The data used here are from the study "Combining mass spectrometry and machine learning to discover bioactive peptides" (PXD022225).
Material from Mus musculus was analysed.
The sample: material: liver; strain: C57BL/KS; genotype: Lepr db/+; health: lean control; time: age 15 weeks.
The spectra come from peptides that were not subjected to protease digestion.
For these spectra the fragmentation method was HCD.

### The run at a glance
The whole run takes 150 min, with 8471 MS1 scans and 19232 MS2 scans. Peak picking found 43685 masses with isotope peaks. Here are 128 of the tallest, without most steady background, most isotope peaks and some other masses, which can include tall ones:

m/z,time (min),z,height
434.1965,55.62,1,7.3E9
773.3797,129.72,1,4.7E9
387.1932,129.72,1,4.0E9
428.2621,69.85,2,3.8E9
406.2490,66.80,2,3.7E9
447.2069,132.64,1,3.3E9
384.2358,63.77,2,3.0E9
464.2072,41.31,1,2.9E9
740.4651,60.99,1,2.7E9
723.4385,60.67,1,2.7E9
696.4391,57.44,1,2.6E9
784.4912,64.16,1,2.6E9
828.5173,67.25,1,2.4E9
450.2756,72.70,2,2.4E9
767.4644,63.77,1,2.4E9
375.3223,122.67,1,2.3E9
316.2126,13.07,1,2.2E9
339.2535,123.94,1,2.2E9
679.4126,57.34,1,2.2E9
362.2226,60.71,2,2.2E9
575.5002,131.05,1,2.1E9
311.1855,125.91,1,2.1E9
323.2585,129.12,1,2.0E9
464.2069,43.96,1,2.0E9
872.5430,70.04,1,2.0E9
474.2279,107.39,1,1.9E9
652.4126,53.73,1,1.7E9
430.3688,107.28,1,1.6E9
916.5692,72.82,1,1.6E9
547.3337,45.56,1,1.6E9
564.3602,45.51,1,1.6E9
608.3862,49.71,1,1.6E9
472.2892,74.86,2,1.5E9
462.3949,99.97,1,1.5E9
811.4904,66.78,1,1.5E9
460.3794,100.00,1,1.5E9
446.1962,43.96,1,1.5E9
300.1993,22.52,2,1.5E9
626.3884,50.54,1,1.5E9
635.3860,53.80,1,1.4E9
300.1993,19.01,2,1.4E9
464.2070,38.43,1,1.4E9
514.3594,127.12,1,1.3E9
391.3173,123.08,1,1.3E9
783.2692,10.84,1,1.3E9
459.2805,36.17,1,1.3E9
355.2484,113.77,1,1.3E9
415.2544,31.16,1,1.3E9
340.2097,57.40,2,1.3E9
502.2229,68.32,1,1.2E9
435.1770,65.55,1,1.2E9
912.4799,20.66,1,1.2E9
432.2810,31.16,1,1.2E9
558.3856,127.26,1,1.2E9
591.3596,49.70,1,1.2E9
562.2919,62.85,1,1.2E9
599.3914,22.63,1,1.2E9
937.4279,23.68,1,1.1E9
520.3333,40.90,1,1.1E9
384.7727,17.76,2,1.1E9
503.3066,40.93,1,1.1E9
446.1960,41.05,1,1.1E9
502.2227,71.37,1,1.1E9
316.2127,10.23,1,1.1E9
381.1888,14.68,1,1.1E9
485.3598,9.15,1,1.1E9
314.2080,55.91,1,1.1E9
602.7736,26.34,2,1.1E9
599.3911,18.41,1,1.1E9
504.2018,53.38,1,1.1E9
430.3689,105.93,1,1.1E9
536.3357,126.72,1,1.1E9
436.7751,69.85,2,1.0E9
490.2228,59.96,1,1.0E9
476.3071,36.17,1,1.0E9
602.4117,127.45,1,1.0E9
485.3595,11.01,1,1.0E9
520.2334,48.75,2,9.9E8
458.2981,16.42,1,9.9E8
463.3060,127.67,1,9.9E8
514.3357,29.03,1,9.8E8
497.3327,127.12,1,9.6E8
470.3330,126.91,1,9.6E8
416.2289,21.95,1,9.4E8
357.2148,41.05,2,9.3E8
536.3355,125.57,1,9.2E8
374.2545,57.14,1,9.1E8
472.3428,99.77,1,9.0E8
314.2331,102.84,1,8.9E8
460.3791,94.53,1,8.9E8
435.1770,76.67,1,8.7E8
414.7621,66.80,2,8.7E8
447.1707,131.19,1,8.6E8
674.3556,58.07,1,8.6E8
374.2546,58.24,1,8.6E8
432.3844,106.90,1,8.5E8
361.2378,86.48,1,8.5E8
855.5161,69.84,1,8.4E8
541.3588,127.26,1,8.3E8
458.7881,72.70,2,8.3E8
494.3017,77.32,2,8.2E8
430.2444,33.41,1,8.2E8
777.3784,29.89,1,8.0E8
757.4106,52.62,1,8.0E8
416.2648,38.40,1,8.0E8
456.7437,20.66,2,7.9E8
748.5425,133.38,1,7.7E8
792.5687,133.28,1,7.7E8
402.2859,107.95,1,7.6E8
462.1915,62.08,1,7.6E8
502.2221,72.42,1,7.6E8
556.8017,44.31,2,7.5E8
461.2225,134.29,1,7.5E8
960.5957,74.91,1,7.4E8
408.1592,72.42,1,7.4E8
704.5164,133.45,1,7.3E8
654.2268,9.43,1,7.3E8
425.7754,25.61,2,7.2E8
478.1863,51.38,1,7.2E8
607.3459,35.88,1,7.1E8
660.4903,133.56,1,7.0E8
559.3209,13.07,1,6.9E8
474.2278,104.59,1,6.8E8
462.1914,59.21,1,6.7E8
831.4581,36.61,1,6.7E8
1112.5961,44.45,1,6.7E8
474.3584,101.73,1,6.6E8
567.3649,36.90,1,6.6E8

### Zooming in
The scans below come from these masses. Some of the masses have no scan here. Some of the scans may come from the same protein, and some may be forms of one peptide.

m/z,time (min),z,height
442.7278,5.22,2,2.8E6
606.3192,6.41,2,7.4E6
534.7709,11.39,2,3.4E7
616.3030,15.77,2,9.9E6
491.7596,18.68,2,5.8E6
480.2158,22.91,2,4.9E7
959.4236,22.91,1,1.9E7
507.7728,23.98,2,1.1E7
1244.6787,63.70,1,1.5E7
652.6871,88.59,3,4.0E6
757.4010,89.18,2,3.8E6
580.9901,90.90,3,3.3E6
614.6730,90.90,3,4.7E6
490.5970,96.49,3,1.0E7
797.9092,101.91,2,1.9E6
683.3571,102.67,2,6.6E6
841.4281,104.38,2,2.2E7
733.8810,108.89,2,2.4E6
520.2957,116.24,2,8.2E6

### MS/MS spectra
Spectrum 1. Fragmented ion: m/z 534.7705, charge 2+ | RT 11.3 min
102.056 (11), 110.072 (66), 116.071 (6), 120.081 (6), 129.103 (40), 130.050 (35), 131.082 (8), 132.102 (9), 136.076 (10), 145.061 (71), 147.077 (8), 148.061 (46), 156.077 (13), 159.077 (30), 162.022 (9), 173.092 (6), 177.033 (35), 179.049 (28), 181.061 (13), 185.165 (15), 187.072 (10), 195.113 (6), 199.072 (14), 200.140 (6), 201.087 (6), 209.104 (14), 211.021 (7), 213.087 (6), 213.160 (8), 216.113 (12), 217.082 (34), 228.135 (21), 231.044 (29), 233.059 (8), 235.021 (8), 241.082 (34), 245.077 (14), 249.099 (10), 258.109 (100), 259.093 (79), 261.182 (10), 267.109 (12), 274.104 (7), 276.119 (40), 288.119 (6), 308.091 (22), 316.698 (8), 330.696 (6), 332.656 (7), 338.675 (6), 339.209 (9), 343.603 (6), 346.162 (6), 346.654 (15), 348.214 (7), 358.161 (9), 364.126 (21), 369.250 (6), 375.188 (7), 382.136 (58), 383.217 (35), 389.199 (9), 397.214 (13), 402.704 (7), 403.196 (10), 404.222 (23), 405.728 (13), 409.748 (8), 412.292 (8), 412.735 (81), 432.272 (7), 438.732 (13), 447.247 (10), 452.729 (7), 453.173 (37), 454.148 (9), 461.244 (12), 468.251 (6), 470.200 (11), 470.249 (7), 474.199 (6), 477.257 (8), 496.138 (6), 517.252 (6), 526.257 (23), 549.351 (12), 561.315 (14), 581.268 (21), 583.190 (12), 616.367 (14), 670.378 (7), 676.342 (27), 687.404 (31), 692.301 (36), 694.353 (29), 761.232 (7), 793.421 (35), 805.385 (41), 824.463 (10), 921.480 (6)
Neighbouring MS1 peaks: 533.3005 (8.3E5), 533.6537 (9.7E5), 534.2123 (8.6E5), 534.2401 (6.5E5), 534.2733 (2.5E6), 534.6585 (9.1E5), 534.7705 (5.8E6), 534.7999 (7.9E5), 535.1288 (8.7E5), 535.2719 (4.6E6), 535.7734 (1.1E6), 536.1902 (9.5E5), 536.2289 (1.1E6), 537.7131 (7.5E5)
Identified fragments: 102.056 immonium E, 110.072 immonium H, 130.050 y(1)-H2O, 148.061 y(1), 185.165 internal-LV-CO, 200.140 internal-AK, 209.104 internal-HA, 213.160 internal-LV, 217.082 a(2), 228.135 internal-VQ, 245.077 b(2), 249.099 internal-EH-H2O, 258.109 y(2)-H2O, 259.093 y(2)-NH3, 267.109 internal-EH, 276.119 y(2), 338.675 b(6)-H2O++, 358.161 y(3)-NH3, 364.126 b(3)-H2O, 375.188 y(3), 382.136 b(3), 397.214 b(7)++, 404.222 y(7)-NH3++, 412.292 internal-AKLV, 412.735 y(7)++, 452.729 b(8)-NH3++, 453.173 b(4), 461.244 b(8)++, 468.251 y(8)-H2O++, 477.257 y(8)++, 526.257 p-NH3++, 581.268 b(5), 616.367 y(5), 670.378 y(6)-NH3, 676.342 b(6)-H2O, 687.404 y(6), 694.353 b(6), 793.421 b(7), 824.463 y(7), 921.480 b(8)
Matches:
#1 DEHAKLVQE - 0.99
Protein: Albumin (Alb, P07724)

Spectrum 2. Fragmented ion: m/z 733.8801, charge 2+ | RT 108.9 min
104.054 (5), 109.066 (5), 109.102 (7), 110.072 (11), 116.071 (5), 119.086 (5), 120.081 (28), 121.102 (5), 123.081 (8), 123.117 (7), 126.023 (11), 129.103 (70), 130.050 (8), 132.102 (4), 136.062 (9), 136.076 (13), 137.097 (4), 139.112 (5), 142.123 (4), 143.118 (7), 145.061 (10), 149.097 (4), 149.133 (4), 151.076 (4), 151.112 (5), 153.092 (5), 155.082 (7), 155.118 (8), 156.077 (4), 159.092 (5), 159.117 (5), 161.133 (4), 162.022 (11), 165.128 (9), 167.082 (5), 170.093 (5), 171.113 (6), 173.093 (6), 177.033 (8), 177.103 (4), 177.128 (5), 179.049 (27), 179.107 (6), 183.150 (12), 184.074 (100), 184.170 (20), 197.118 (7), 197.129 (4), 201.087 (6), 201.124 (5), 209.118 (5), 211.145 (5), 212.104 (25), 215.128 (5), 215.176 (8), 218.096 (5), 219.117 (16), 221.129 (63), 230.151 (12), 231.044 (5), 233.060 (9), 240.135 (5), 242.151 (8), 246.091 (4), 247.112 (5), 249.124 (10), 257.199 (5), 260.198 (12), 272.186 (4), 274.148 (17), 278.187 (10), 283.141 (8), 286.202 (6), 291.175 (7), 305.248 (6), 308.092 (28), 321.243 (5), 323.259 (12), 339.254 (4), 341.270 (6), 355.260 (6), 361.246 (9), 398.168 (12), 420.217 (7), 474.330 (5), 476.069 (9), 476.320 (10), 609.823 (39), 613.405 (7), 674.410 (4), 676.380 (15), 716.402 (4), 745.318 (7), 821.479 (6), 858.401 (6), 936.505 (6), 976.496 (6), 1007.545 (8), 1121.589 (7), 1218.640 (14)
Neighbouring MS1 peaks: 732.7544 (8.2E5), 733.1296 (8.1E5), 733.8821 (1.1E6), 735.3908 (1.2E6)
Identified fragments: 120.081 immonium F, 132.102 y(1), 221.129 a(2), 249.124 b(2), 260.198 y(2), 283.141 internal-PNA, 361.246 y(3), 398.168 internal-PNAD, 474.330 y(4), 609.823 y(11)++, 674.410 y(6), 821.479 y(7), 936.505 y(8), 1007.545 y(9), 1121.589 y(10), 1218.640 y(11)
Matches:
#1 TFPNADFAEITKL - 0.99
Protein: Albumin (Alb, P07724)

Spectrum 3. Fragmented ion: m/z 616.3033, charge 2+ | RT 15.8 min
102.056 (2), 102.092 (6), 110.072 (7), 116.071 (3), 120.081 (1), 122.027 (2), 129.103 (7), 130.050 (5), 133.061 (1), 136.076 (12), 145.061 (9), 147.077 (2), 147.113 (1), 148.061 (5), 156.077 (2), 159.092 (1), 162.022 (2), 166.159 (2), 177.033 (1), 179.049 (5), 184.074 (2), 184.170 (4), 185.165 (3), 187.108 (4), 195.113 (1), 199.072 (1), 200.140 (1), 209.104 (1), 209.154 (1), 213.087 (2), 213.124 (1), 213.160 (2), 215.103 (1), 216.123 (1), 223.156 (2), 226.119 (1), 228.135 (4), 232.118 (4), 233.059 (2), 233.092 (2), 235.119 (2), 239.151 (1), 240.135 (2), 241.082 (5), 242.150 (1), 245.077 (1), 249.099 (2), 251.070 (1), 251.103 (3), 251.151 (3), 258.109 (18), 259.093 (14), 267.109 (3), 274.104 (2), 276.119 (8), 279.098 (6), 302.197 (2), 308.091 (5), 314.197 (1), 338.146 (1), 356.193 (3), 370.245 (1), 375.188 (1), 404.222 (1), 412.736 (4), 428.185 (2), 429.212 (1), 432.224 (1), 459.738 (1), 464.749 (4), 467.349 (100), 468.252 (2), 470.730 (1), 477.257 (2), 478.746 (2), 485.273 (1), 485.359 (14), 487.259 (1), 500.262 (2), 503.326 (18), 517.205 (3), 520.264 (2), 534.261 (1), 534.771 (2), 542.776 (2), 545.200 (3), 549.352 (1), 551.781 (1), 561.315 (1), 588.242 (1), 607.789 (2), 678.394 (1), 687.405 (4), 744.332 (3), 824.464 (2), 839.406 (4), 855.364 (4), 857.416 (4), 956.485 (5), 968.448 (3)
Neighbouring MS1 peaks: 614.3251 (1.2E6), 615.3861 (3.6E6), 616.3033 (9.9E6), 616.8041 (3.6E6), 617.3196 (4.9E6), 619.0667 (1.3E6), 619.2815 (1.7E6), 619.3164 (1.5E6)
Relative to scan 1, the neutral mass is about 163.07 Da heavier. Recurring here: that scan's y(1), y(2), y(3), y(6), y(7), y(7)++ and y(8)++. Moved by the same mass, divided by the ion's charge: that scan's b(3) to 545.200 (b(4) here), b(5) to 744.332 (b(6) here), b(6) to 857.416 (b(7) here), b(7) to 956.485 (b(8) here), b(7)++ to 478.746 (b(8)++ here).
Identified fragments: 102.056 immonium E, 110.072 immonium H, 130.050 y(1)-H2O, 136.076 immonium Y, 148.061 y(1), 251.103 a(2), 258.109 y(2)-H2O, 259.093 y(2)-NH3, 276.119 y(2), 279.098 b(2), 338.146 internal-EHA, 375.188 y(3), 404.222 y(7)-NH3++, 412.736 y(7)++, 429.212 b(7)++, 468.252 y(8)-H2O++, 477.257 y(8)++, 478.746 b(8)++, 517.205 a(4), 534.261 b(9)-NH3++, 534.771 y(9)++, 542.776 b(9)++, 545.200 b(4), 607.789 p-NH3++, 687.405 y(6), 744.332 b(6), 824.464 y(7), 839.406 b(7)-H2O, 857.416 b(7), 956.485 b(8)
Matches:
#1 YDEHAKLVQE - 0.99
Protein: Albumin (Alb, P07724)

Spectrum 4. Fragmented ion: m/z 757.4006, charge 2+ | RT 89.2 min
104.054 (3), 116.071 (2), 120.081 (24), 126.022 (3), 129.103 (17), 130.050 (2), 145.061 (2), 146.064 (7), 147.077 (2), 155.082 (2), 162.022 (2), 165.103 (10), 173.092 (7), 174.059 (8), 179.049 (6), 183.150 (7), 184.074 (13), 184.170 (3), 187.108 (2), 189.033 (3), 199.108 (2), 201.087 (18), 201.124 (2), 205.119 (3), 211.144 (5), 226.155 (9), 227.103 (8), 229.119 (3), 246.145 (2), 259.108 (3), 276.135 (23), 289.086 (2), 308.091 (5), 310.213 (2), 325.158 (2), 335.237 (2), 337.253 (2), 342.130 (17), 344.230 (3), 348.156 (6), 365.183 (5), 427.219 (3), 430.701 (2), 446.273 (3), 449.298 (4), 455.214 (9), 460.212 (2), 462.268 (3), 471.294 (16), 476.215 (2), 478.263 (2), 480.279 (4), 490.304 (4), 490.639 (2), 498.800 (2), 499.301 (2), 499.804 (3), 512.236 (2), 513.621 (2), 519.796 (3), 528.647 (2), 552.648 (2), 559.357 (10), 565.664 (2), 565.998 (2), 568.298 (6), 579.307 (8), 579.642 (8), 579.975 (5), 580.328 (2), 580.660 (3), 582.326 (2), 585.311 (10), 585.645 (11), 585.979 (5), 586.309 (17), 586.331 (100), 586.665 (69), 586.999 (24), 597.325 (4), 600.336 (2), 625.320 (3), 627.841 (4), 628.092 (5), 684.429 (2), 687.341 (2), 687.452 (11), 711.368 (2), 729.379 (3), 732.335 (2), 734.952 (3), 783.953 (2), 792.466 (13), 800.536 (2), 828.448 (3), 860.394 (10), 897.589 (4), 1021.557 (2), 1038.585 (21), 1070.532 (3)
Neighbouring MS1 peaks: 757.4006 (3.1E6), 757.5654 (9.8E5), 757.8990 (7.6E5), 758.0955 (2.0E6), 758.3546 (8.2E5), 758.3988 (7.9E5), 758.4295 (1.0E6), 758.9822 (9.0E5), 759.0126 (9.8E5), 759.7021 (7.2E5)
Identified fragments: 120.081 immonium F, 173.092 a(2), 201.087 b(2), 229.119 y(2)-NH3, 246.145 y(2), 348.156 b(3), 462.268 y(8)-H2O++, 471.294 y(4), 476.215 b(4), 519.796 y(9)++, 582.326 y(5)-H2O, 600.336 y(5), 711.368 y(6)-H2O, 729.379 y(6), 828.448 y(7), 1021.557 y(9)-NH3, 1038.585 y(9)
Matches:
#1 AEFQPLVEEPKNL - 0.99
Protein: Albumin (Alb, P07724)

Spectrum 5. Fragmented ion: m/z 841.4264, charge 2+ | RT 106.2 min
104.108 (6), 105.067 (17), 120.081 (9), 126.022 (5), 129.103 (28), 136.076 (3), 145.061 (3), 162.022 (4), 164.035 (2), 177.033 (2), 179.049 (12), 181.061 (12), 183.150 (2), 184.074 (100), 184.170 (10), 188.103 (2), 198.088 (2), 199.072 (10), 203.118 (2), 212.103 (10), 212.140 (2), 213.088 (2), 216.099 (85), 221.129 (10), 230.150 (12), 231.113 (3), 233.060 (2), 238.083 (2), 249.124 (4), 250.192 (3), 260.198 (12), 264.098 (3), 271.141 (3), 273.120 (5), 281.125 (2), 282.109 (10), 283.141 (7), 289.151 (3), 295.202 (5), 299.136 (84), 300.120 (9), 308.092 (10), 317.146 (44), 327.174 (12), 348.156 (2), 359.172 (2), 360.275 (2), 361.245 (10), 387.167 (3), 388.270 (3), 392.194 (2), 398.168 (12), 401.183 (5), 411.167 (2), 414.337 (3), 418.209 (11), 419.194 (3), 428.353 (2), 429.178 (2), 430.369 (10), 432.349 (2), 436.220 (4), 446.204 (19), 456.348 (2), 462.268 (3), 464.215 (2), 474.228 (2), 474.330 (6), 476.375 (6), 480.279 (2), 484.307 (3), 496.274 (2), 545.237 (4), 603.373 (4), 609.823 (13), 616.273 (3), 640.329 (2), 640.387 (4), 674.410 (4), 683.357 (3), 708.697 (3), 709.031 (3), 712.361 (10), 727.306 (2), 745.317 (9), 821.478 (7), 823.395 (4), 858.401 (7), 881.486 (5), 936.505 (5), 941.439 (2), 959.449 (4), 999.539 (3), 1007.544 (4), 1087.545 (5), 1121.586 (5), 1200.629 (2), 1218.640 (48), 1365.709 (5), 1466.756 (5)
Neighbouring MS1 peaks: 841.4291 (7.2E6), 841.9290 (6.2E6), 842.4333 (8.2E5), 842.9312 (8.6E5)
Compared with scan 2, this peptide measures about 215.09 Da heavier. The peaks in common include that scan's y(4), y(6), y(7), y(8), y(9), y(10), y(11) and y(11)++. Moved by the same mass: scan 2's b(2) to 464.215 (b(4) here).
Identified fragments: 120.081 immonium F, 188.103 a(2), 198.088 b(2)-H2O, 199.072 b(2)-NH3, 212.103 internal-PN, 212.140 internal-TK-H2O, 216.099 b(2), 221.129 internal-TF-CO, 230.150 internal-TK, 231.113 internal-TF-H2O, 249.124 internal-TF, 260.198 y(2), 283.141 internal-PNA, 289.151 a(3), 299.136 b(3)-H2O, 300.120 b(3)-NH3, 317.146 b(3), 348.156 internal-FAE, 359.172 internal-FPN, 361.245 y(3), 398.168 internal-PNAD, 436.220 a(4), 446.204 b(4)-H2O, 464.215 b(4), 474.330 y(4), 545.237 internal-PNADF, 603.373 y(5), 609.823 y(11)++, 616.273 internal-PNADFA, 674.410 y(6), 683.357 y(12)++, 821.478 y(7), 936.505 y(8), 1007.544 y(9), 1121.586 y(10), 1200.629 y(11)-H2O, 1218.640 y(11), 1365.709 y(12), 1466.756 y(13)
Matches:
#1 SQTFPNADFAEITKL - 0.99
Protein: Albumin (Alb, P07724)

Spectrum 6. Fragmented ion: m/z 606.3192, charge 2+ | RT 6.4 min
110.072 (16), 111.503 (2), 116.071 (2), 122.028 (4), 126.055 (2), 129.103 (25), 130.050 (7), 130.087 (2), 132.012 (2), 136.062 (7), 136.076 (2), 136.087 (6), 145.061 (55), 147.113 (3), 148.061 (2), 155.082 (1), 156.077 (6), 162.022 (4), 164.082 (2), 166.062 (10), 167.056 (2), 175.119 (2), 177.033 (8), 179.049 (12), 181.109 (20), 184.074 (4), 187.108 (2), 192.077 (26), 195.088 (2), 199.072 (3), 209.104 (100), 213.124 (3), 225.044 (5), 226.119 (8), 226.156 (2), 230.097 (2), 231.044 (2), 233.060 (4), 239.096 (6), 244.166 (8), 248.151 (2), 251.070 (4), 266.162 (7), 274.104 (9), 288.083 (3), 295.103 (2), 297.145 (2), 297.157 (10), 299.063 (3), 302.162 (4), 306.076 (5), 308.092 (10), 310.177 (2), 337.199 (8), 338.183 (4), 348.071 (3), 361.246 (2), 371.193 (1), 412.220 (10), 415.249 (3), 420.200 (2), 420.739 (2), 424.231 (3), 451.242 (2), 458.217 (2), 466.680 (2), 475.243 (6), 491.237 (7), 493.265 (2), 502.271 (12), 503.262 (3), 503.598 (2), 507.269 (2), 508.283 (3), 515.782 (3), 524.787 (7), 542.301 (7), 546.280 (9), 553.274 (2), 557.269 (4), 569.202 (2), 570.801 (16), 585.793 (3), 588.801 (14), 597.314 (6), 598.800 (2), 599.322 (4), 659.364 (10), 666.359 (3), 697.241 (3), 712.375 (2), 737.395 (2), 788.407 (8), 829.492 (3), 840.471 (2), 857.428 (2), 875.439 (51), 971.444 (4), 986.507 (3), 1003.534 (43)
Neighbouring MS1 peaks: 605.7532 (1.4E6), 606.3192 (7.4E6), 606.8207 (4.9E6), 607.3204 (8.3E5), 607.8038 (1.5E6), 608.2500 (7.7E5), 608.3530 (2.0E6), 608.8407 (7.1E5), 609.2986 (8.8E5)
Identified fragments: 110.072 immonium H, 136.076 immonium Y, 181.109 a(2), 209.104 b(2), 266.162 internal-HK, 337.199 b(3), 338.183 y(2), 424.231 b(4), 458.217 y(3)-NH3, 475.243 y(3), 493.265 y(8)-H2O++, 502.271 y(8)++, 507.269 b(9)-NH3++, 515.782 b(9)++, 546.280 y(4), 553.274 b(5), 570.801 y(9)++, 597.314 p-H2O++, 659.364 y(5), 666.359 b(6), 737.395 b(7), 788.407 y(6), 857.428 b(8)-NH3, 875.439 y(7), 986.507 y(8)-NH3, 1003.534 y(8)
Matches:
#1 AHKSEIAHRY - 0.99
Protein: Albumin (Alb, P07724)

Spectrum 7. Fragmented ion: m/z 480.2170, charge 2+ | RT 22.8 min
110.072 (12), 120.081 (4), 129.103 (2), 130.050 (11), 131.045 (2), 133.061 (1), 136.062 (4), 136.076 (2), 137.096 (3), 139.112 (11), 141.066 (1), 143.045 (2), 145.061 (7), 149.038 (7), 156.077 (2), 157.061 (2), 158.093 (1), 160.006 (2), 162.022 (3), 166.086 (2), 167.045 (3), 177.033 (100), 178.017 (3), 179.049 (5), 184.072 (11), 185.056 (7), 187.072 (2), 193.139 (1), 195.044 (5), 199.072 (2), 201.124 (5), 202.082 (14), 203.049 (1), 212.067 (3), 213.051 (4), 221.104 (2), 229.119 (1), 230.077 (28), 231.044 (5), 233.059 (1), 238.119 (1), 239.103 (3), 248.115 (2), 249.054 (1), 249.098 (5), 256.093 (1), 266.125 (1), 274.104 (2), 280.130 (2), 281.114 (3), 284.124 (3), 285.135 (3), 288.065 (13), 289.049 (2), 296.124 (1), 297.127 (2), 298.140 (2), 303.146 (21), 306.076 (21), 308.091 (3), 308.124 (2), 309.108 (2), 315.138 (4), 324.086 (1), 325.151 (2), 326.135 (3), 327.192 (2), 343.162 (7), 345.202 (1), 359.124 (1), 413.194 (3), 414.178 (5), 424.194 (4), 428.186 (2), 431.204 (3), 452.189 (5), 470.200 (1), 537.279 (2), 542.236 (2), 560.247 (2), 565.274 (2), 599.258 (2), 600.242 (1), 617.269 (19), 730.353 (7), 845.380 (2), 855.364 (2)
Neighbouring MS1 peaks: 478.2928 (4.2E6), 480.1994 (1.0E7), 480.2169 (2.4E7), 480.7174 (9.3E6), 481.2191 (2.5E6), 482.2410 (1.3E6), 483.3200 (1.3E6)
Identified fragments: 110.072 immonium H, 120.081 immonium F, 166.086 y(1), 202.082 a(2), 212.067 b(2)-H2O, 213.051 b(2)-NH3, 230.077 b(2), 285.135 y(2)-H2O, 303.146 y(2), 325.151 b(3)-H2O, 326.135 b(3)-NH3, 343.162 b(3), 413.194 y(3)-H2O, 414.178 y(3)-NH3, 431.204 y(3), 452.189 internal-GEQH, 542.236 y(4)-H2O, 560.247 y(4), 599.258 y(5)-H2O, 600.242 y(5)-NH3, 617.269 y(5), 730.353 y(6), 845.380 y(7)
Matches:
#1 NDLGEQHF - 0.99
Protein: Albumin (Alb, P07724)

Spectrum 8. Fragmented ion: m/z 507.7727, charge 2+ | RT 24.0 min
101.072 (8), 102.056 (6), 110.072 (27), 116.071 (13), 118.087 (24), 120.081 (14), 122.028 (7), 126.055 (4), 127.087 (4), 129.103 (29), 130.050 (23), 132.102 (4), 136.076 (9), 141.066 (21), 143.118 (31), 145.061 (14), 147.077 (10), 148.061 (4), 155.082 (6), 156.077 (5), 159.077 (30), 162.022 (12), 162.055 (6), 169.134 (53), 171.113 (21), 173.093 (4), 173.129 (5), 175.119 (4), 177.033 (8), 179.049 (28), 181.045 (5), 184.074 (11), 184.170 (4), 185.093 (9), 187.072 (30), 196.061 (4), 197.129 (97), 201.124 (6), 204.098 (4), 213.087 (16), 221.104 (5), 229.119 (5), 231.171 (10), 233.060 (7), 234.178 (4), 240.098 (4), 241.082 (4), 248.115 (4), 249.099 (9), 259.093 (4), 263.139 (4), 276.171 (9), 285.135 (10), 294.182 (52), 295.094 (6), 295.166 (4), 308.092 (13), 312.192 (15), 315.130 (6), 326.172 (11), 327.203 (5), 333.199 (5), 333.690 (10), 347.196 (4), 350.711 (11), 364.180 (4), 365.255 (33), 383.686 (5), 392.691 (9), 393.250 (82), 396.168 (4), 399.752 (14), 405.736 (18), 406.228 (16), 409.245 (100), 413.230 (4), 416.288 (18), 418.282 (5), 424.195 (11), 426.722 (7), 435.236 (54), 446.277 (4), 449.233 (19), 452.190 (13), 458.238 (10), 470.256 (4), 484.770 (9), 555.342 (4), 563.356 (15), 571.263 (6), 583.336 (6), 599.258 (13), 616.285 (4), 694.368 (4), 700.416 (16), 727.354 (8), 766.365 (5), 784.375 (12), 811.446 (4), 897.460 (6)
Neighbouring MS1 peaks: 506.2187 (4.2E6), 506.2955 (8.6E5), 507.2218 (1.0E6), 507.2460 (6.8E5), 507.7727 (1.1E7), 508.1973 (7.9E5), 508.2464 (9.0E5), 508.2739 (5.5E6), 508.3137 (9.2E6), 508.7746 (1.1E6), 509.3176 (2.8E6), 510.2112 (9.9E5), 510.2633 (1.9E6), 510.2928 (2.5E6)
Identified fragments: 101.072 immonium Q, 102.056 immonium E, 110.072 immonium H, 118.087 y(1), 120.081 immonium F, 159.077 a(2), 187.072 b(2), 231.171 y(2), 315.130 b(3), 350.711 y(6)++, 364.180 b(6)++, 383.686 b(7)-H2O++, 392.691 b(7)++, 406.228 y(7)-NH3++, 413.230 internal-HFK, 416.288 y(4), 424.195 a(4), 446.277 internal-FKGL, 449.233 b(8)++, 452.190 b(4), 470.256 y(8)-H2O++, 563.356 y(5), 571.263 a(5), 599.258 b(5), 700.416 y(6), 727.354 b(6), 766.365 b(7)-H2O, 784.375 b(7), 811.446 y(7)-NH3, 897.460 b(8)
Matches:
#1 GEQHFKGLV - 0.99
Protein: Albumin (Alb, P07724)

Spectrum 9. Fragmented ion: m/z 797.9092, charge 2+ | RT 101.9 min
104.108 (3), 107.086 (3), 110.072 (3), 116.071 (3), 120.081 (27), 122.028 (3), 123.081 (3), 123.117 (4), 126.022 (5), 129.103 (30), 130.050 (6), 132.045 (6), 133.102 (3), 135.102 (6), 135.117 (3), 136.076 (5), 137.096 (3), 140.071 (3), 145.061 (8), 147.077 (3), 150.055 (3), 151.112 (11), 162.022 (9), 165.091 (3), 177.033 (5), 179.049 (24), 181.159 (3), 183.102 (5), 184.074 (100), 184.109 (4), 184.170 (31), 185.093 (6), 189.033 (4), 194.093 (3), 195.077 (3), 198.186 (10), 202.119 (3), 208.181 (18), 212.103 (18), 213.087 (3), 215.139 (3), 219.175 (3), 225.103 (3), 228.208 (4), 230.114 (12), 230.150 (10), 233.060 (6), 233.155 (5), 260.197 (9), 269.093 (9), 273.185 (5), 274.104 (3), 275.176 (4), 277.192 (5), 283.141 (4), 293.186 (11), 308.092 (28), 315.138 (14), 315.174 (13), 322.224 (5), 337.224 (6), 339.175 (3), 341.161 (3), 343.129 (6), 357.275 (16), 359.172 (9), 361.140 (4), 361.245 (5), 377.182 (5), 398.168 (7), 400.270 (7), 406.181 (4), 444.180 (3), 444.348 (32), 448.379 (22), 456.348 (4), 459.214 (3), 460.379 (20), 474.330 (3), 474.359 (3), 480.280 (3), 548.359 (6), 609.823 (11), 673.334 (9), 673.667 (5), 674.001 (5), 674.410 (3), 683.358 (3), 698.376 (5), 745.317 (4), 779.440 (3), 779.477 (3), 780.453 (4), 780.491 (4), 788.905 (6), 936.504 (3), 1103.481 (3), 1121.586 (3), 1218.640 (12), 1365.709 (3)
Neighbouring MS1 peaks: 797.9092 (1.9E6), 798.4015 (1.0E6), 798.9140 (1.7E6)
Against scan 5, the neutral mass is about 87.03 Da lighter. Shared peaks include that scan's y(4), y(6), y(8), y(10), y(11), y(11)++, y(12) and y(12)++. Shifted by that mass: scan 5's b(3) to 230.114 (b(2) here), b(4) to 377.182 (b(3) here).
Identified fragments: 120.081 immonium F, 202.119 a(2), 212.103 b(2)-H2O, 213.087 b(2)-NH3, 230.114 b(2), 260.197 y(2), 359.172 b(3)-H2O, 361.245 y(3), 377.182 b(3), 474.330 y(4), 609.823 y(11)++, 674.410 y(6), 683.358 y(12)++, 788.905 p-H2O++, 936.504 y(8), 1103.481 b(10)-H2O, 1121.586 y(10), 1218.640 y(11), 1365.709 y(12)
Matches:
#1 QTFPNADFAEITKL - 0.99
Protein: Albumin (Alb, P07724)

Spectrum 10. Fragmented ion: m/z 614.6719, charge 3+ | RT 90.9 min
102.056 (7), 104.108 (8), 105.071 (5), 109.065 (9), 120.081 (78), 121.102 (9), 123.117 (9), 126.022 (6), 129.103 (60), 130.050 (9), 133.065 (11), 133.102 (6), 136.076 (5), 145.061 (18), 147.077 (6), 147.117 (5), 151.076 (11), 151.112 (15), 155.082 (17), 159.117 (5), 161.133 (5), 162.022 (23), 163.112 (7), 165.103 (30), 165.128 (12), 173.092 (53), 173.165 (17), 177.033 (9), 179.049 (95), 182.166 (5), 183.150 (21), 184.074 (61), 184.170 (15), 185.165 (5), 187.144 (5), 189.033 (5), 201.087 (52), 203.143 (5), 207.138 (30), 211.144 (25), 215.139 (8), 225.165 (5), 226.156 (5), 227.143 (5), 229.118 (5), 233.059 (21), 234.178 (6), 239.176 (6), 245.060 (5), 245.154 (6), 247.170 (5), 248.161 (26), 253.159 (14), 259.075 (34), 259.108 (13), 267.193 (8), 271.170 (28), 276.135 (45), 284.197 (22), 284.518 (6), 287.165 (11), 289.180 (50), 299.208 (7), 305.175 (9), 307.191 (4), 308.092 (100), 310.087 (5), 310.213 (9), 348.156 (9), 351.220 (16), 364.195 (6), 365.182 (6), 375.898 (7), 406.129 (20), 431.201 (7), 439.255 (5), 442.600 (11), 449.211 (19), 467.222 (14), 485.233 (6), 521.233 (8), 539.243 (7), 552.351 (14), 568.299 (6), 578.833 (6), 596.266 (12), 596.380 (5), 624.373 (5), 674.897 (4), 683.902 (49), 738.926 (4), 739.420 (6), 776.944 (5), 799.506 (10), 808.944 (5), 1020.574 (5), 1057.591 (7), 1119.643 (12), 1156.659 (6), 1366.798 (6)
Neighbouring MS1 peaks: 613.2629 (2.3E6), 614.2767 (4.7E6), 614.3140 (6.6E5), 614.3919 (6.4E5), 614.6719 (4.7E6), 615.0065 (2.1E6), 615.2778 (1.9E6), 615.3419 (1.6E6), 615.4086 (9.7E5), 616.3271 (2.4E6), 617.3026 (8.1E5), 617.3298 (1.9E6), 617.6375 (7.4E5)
Against scan 4, the neutral mass is about 328.21 Da heavier. The peaks in common include scan 4's b(2) and b(3). Moved by the same mass, divided by the ion's charge: that scan's y(4) to 799.506 (y(7) here), y(6) to 1057.591 (y(9) here), y(7) to 1156.659 (y(10) here), y(9) to 1366.798 (y(12) here), y(9)++ to 683.902 (y(12)++ here).
Identified fragments: 102.056 y(1)-H2O, 120.081 immonium F, 173.092 a(2), 201.087 b(2), 248.161 y(2), 310.213 internal-PLV, 348.156 b(3), 439.255 internal-PLVE, 552.351 internal-PKNLV, 568.299 internal-PLVEE, 578.833 y(10)++, 674.897 y(12)-H2O++, 683.902 y(12)++, 738.926 y(13)-H2O++, 739.420 y(13)-NH3++, 799.506 y(7), 1057.591 y(9), 1156.659 y(10), 1366.798 y(12)
Matches:
#1 AEFQPLVEEPKNLVKT - 0.90
Protein: Albumin (Alb, P07724)

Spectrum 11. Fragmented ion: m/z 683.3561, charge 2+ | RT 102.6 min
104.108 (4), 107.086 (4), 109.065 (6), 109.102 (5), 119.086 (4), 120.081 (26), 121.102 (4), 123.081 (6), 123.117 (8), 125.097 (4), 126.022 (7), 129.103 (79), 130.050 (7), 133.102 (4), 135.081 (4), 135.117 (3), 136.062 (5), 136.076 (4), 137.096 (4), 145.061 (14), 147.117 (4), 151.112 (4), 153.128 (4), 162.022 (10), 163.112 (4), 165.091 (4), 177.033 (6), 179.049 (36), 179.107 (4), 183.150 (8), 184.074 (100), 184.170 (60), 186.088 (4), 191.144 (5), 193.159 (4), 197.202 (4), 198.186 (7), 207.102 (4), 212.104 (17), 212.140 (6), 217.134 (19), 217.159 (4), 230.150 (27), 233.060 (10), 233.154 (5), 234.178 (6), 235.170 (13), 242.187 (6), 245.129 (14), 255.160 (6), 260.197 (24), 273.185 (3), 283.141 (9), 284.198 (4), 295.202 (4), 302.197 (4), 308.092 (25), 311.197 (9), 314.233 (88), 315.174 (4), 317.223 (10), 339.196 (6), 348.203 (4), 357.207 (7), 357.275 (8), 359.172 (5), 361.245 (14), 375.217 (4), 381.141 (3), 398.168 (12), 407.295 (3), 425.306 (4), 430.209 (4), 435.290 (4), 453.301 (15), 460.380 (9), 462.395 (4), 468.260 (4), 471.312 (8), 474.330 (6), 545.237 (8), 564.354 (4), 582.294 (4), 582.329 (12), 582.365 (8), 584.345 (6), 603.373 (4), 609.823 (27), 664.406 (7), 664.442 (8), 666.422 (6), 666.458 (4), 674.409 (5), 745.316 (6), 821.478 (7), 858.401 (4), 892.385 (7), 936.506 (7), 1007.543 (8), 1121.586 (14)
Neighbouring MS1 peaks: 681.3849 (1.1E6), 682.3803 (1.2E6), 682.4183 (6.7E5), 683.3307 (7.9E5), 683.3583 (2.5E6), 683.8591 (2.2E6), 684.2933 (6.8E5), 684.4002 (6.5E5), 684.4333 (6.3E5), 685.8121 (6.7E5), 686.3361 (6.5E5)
Compared with scan 2, this peptide measures about 101.05 Da lighter. Shared peaks include that scan's y(3), y(4), y(6), y(7), y(8), y(9), y(10) and y(11)++.
Identified fragments: 120.081 immonium F, 217.134 a(2), 242.187 y(2)-H2O, 245.129 b(2), 260.197 y(2), 359.172 b(3), 361.245 y(3), 430.209 b(4), 474.330 y(4), 545.237 b(5), 603.373 y(5), 609.823 y(11)++, 674.409 y(6), 821.478 y(7), 892.385 b(8), 936.506 y(8), 1007.543 y(9), 1121.586 y(10)
Matches:
#1 FPNADFAEITKL - 0.99
Protein: Albumin (Alb, P07724)

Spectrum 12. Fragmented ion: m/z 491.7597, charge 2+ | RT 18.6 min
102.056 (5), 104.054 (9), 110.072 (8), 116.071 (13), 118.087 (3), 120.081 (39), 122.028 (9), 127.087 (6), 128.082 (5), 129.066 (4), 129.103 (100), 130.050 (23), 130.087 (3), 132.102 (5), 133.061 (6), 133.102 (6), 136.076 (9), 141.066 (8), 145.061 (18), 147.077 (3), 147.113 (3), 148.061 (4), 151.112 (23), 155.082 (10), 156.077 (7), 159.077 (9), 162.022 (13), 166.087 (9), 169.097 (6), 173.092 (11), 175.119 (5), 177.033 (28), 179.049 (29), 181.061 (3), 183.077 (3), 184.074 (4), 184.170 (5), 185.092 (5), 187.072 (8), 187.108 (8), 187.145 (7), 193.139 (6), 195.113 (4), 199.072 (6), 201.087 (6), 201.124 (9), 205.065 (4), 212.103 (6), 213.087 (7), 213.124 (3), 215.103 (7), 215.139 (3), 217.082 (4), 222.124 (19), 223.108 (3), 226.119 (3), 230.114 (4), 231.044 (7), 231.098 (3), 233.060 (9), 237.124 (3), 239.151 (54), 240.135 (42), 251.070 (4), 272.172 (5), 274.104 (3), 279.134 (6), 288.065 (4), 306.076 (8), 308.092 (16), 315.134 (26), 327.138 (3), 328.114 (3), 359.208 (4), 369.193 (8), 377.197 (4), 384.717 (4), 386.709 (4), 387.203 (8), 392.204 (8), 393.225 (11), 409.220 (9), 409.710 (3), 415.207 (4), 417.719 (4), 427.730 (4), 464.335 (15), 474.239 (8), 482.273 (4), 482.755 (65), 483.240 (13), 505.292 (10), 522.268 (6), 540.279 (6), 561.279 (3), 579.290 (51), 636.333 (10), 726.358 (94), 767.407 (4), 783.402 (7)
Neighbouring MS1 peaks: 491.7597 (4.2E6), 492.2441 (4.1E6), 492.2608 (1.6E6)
Identified fragments: 102.056 immonium E, 120.081 immonium F, 166.087 y(1), 222.124 b(4)-H2O++, 237.124 y(2), 239.151 b(2)-H2O, 240.135 b(2)-NH3, 387.203 b(3)-NH3, 393.225 y(3), 409.220 b(7)++, 427.730 y(7)++, 482.755 p-H2O++, 522.268 y(4), 561.279 y(5)-H2O, 579.290 y(5), 726.358 y(6)
Matches:
#1 QKFGERAF - 0.99
Protein: Albumin (Alb, P07724)

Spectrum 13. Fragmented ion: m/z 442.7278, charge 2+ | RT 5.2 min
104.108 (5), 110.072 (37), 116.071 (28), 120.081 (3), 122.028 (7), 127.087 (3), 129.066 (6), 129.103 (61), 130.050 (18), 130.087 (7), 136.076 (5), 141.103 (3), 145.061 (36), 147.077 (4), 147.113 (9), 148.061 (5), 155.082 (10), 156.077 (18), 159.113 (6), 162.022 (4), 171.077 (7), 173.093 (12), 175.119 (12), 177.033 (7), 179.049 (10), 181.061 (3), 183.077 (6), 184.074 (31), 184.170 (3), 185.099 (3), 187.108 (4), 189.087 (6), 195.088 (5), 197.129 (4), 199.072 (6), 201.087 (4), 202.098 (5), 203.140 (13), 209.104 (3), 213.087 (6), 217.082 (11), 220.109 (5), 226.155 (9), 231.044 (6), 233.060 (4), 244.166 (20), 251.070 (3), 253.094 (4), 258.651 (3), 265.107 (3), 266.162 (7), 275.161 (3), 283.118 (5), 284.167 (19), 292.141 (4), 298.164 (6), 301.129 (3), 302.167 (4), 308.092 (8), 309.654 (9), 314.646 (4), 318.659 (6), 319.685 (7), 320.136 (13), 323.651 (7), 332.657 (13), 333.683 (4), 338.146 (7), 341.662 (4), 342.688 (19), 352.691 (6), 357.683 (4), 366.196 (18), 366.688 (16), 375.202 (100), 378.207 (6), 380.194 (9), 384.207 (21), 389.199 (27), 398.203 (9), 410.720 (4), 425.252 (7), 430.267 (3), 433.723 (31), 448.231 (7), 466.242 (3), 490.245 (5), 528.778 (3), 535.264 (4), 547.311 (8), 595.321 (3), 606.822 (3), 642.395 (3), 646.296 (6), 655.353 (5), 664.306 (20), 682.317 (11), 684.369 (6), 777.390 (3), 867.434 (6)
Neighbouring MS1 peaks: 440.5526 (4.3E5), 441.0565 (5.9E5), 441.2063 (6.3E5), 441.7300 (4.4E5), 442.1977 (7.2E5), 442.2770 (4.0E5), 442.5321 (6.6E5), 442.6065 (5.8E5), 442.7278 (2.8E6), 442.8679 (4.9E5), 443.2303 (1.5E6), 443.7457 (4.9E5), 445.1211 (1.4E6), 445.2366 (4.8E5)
Identified fragments: 110.072 immonium H, 173.093 a(2), 183.077 b(2)-H2O, 201.087 b(2), 203.140 y(2), 320.136 b(3)-H2O, 332.657 b(6)-H2O++, 333.683 y(6)-H2O++, 338.146 b(3), 341.662 b(6)++, 342.688 y(6)++, 378.207 y(7)++, 389.199 b(7)-H2O++, 398.203 b(7)++, 433.723 p-H2O++, 448.231 b(4)-H2O, 466.242 b(4), 535.264 b(5)-H2O, 547.311 y(5), 664.306 b(6)-H2O, 682.317 b(6), 684.369 y(6), 777.390 b(7)-H2O
Matches:
#1 EAHKSEIA - 0.99
Protein: Albumin (Alb, P07724)

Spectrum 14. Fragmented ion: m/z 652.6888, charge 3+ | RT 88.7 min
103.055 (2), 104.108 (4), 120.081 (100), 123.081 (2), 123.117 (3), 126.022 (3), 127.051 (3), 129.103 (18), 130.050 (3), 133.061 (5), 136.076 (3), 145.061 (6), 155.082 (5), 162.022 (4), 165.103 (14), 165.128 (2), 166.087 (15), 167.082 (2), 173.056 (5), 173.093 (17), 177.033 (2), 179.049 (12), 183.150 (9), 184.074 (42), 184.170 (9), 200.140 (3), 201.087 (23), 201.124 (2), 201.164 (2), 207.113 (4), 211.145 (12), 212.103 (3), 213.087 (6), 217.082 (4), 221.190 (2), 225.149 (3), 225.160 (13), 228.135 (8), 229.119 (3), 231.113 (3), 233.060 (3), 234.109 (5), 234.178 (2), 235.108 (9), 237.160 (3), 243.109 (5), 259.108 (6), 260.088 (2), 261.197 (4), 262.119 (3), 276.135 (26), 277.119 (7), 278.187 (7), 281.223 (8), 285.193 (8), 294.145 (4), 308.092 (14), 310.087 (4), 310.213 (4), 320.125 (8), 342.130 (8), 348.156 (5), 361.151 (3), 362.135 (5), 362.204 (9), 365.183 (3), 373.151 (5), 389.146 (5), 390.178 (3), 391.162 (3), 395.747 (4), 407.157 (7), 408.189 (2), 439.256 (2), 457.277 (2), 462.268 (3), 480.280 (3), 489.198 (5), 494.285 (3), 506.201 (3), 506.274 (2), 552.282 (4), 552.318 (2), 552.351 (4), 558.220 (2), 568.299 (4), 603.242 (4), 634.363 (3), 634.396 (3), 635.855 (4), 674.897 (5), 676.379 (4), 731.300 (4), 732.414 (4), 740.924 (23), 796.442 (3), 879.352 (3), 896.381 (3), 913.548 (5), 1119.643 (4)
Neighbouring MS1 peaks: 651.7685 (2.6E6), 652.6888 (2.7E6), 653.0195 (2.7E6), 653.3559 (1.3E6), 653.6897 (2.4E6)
Compared with scan 10, the neutral mass is about 114.05 Da heavier. The peaks in common include scan 10's b(2) and b(3). Moved by the same mass, divided by the ion's charge: scan 10's y(2) to 362.204 (y(3) here), y(7) to 913.548 (y(8) here), y(10)++ to 635.855 (y(11)++ here), y(12)++ to 740.924 (y(13)++ here).
Identified fragments: 120.081 immonium F, 133.061 y(1), 173.093 a(2), 201.087 b(2), 217.082 y(2)-NH3, 234.109 y(2), 310.213 internal-PLV, 348.156 b(3), 362.204 y(3), 439.256 internal-PLVE, 457.277 y(8)++, 552.351 internal-PKNLV, 568.299 internal-PLVEE, 635.855 y(11)++, 732.414 y(13)-NH3++, 740.924 y(13)++, 796.442 y(14)-NH3++, 913.548 y(8)
Matches:
#1 AEFQPLVEEPKNLVKTN - 0.99
Protein: Albumin (Alb, P07724)

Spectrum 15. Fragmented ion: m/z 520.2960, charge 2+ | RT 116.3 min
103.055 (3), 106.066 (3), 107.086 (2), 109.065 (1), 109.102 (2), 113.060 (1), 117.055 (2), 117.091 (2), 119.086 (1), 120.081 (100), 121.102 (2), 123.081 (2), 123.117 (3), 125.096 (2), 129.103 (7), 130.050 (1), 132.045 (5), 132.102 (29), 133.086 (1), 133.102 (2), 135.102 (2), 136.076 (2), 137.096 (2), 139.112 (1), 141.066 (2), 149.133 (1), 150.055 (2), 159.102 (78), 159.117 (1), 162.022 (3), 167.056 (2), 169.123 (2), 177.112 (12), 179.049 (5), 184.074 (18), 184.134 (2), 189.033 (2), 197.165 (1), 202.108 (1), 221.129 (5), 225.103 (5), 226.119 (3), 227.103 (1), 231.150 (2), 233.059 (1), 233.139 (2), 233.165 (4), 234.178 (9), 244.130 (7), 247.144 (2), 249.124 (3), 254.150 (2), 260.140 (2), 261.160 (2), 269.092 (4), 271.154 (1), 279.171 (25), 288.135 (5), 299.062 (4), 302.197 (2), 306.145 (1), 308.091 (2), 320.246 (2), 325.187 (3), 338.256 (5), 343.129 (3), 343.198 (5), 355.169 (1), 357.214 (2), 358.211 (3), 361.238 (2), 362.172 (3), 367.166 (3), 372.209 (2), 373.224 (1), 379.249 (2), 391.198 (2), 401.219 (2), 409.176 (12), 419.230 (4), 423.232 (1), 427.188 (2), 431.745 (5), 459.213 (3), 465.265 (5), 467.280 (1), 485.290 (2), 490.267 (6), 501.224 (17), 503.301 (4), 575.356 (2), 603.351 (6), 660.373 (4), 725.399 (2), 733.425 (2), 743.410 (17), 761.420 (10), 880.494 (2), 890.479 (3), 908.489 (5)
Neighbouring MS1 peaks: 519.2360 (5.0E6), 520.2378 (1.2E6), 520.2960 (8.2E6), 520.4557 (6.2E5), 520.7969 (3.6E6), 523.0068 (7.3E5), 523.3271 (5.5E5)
Identified fragments: 120.081 immonium F, 132.102 y(1), 221.129 internal-TF-CO, 226.119 b(2)-H2O, 227.103 b(2)-NH3, 244.130 b(2), 247.144 internal-VF, 249.124 internal-TF, 261.160 y(2)-H2O, 279.171 y(2), 288.135 internal-GTF-H2O, 306.145 internal-GTF, 325.187 b(3)-H2O, 343.198 b(3), 362.172 internal-DVF, 372.209 b(7)-H2O++, 419.230 y(4)-H2O, 490.267 b(4), 575.356 a(5), 603.351 b(5), 660.373 b(6), 733.425 a(7), 743.410 b(7)-H2O, 761.420 b(7), 880.494 a(8), 890.479 b(8)-H2O, 908.489 b(8)
Matches:
#1 KDVFLGTFL - 0.98
Protein: Albumin (Alb, P07724)

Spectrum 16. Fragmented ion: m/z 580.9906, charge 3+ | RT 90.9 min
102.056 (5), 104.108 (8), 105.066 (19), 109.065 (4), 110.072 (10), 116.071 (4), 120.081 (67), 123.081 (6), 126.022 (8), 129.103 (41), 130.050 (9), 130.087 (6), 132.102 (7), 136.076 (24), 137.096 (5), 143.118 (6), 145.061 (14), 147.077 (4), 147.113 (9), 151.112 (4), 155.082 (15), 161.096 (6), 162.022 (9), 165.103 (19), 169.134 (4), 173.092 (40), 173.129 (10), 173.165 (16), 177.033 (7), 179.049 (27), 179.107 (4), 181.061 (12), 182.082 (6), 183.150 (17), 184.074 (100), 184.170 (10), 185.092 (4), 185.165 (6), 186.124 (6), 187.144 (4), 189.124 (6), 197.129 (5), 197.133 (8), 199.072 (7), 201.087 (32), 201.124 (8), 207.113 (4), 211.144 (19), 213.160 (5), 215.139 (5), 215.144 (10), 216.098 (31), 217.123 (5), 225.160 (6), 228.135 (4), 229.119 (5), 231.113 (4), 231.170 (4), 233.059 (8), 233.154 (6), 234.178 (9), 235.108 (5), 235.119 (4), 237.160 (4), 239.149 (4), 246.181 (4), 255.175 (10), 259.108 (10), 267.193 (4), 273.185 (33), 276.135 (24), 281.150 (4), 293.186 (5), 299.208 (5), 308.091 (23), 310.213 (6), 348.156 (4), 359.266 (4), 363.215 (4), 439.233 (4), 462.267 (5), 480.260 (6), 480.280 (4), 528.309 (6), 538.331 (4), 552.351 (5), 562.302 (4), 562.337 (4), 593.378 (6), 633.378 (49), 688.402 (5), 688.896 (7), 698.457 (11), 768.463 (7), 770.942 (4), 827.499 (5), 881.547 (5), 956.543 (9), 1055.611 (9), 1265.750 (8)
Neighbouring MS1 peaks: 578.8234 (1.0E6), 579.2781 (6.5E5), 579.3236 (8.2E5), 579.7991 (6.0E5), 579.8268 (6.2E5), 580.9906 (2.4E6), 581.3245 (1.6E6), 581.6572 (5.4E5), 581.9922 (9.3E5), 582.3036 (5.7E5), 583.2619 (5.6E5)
Against scan 10, the neutral mass is about 101.04 Da lighter. Shared peaks include that scan's b(2) and b(3). Moved by the same mass, divided by the ion's charge: scan 10's y(2) to 147.113 (y(1) here), y(7) to 698.457 (y(6) here), y(9) to 956.543 (y(8) here), y(10) to 1055.611 (y(9) here), y(10)++ to 528.309 (y(9)++ here).
Identified fragments: 102.056 immonium E, 120.081 immonium F, 129.103 y(1)-H2O, 130.087 y(1)-NH3, 147.113 y(1), 173.092 a(2), 201.087 b(2), 237.160 y(4)++, 246.181 y(2), 310.213 internal-PLV, 348.156 b(3), 359.266 y(3), 528.309 y(9)++, 552.351 internal-PKNLV, 633.378 y(11)++, 688.402 y(12)-H2O++, 688.896 y(12)-NH3++, 698.457 y(6), 770.942 y(13)++, 827.499 y(7), 956.543 y(8), 1055.611 y(9), 1265.750 y(11)
Matches:
#1 AEFQPLVEEPKNLVK - 0.99
Protein: Albumin (Alb, P07724)

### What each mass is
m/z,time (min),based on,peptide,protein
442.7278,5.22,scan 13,EAHKSEIA,Alb
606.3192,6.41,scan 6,AHKSEIAHRY,Alb
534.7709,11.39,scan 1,DEHAKLVQE,Alb
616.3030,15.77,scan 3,YDEHAKLVQE,Alb
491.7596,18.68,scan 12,QKFGERAF,Alb
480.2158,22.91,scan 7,NDLGEQHF,Alb
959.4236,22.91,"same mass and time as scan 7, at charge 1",NDLGEQHF,Alb
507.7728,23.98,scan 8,GEQHFKGLV,Alb
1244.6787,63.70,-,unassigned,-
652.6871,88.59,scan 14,AEFQPLVEEPKNLVKTN,Alb
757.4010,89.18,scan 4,AEFQPLVEEPKNL,Alb
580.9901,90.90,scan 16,AEFQPLVEEPKNLVK,Alb
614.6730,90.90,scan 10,AEFQPLVEEPKNLVKT,Alb
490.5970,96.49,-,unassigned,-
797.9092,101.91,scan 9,QTFPNADFAEITKL,Alb
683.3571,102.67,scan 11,FPNADFAEITKL,Alb
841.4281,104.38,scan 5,SQTFPNADFAEITKL,Alb
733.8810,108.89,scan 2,TFPNADFAEITKL,Alb
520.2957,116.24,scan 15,KDVFLGTFL,Alb

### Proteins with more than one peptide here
- Scans 1, 2, 3, 4, 5, 6, 7, 8, 9, 10, 11, 12, 13, 14, 15 and 16: 16 peptides of Albumin (Alb, P07724). These scans cover residues 25-47, 60-69, 228-235, 244-258, 347-355 and 399-415 of its 608 residues.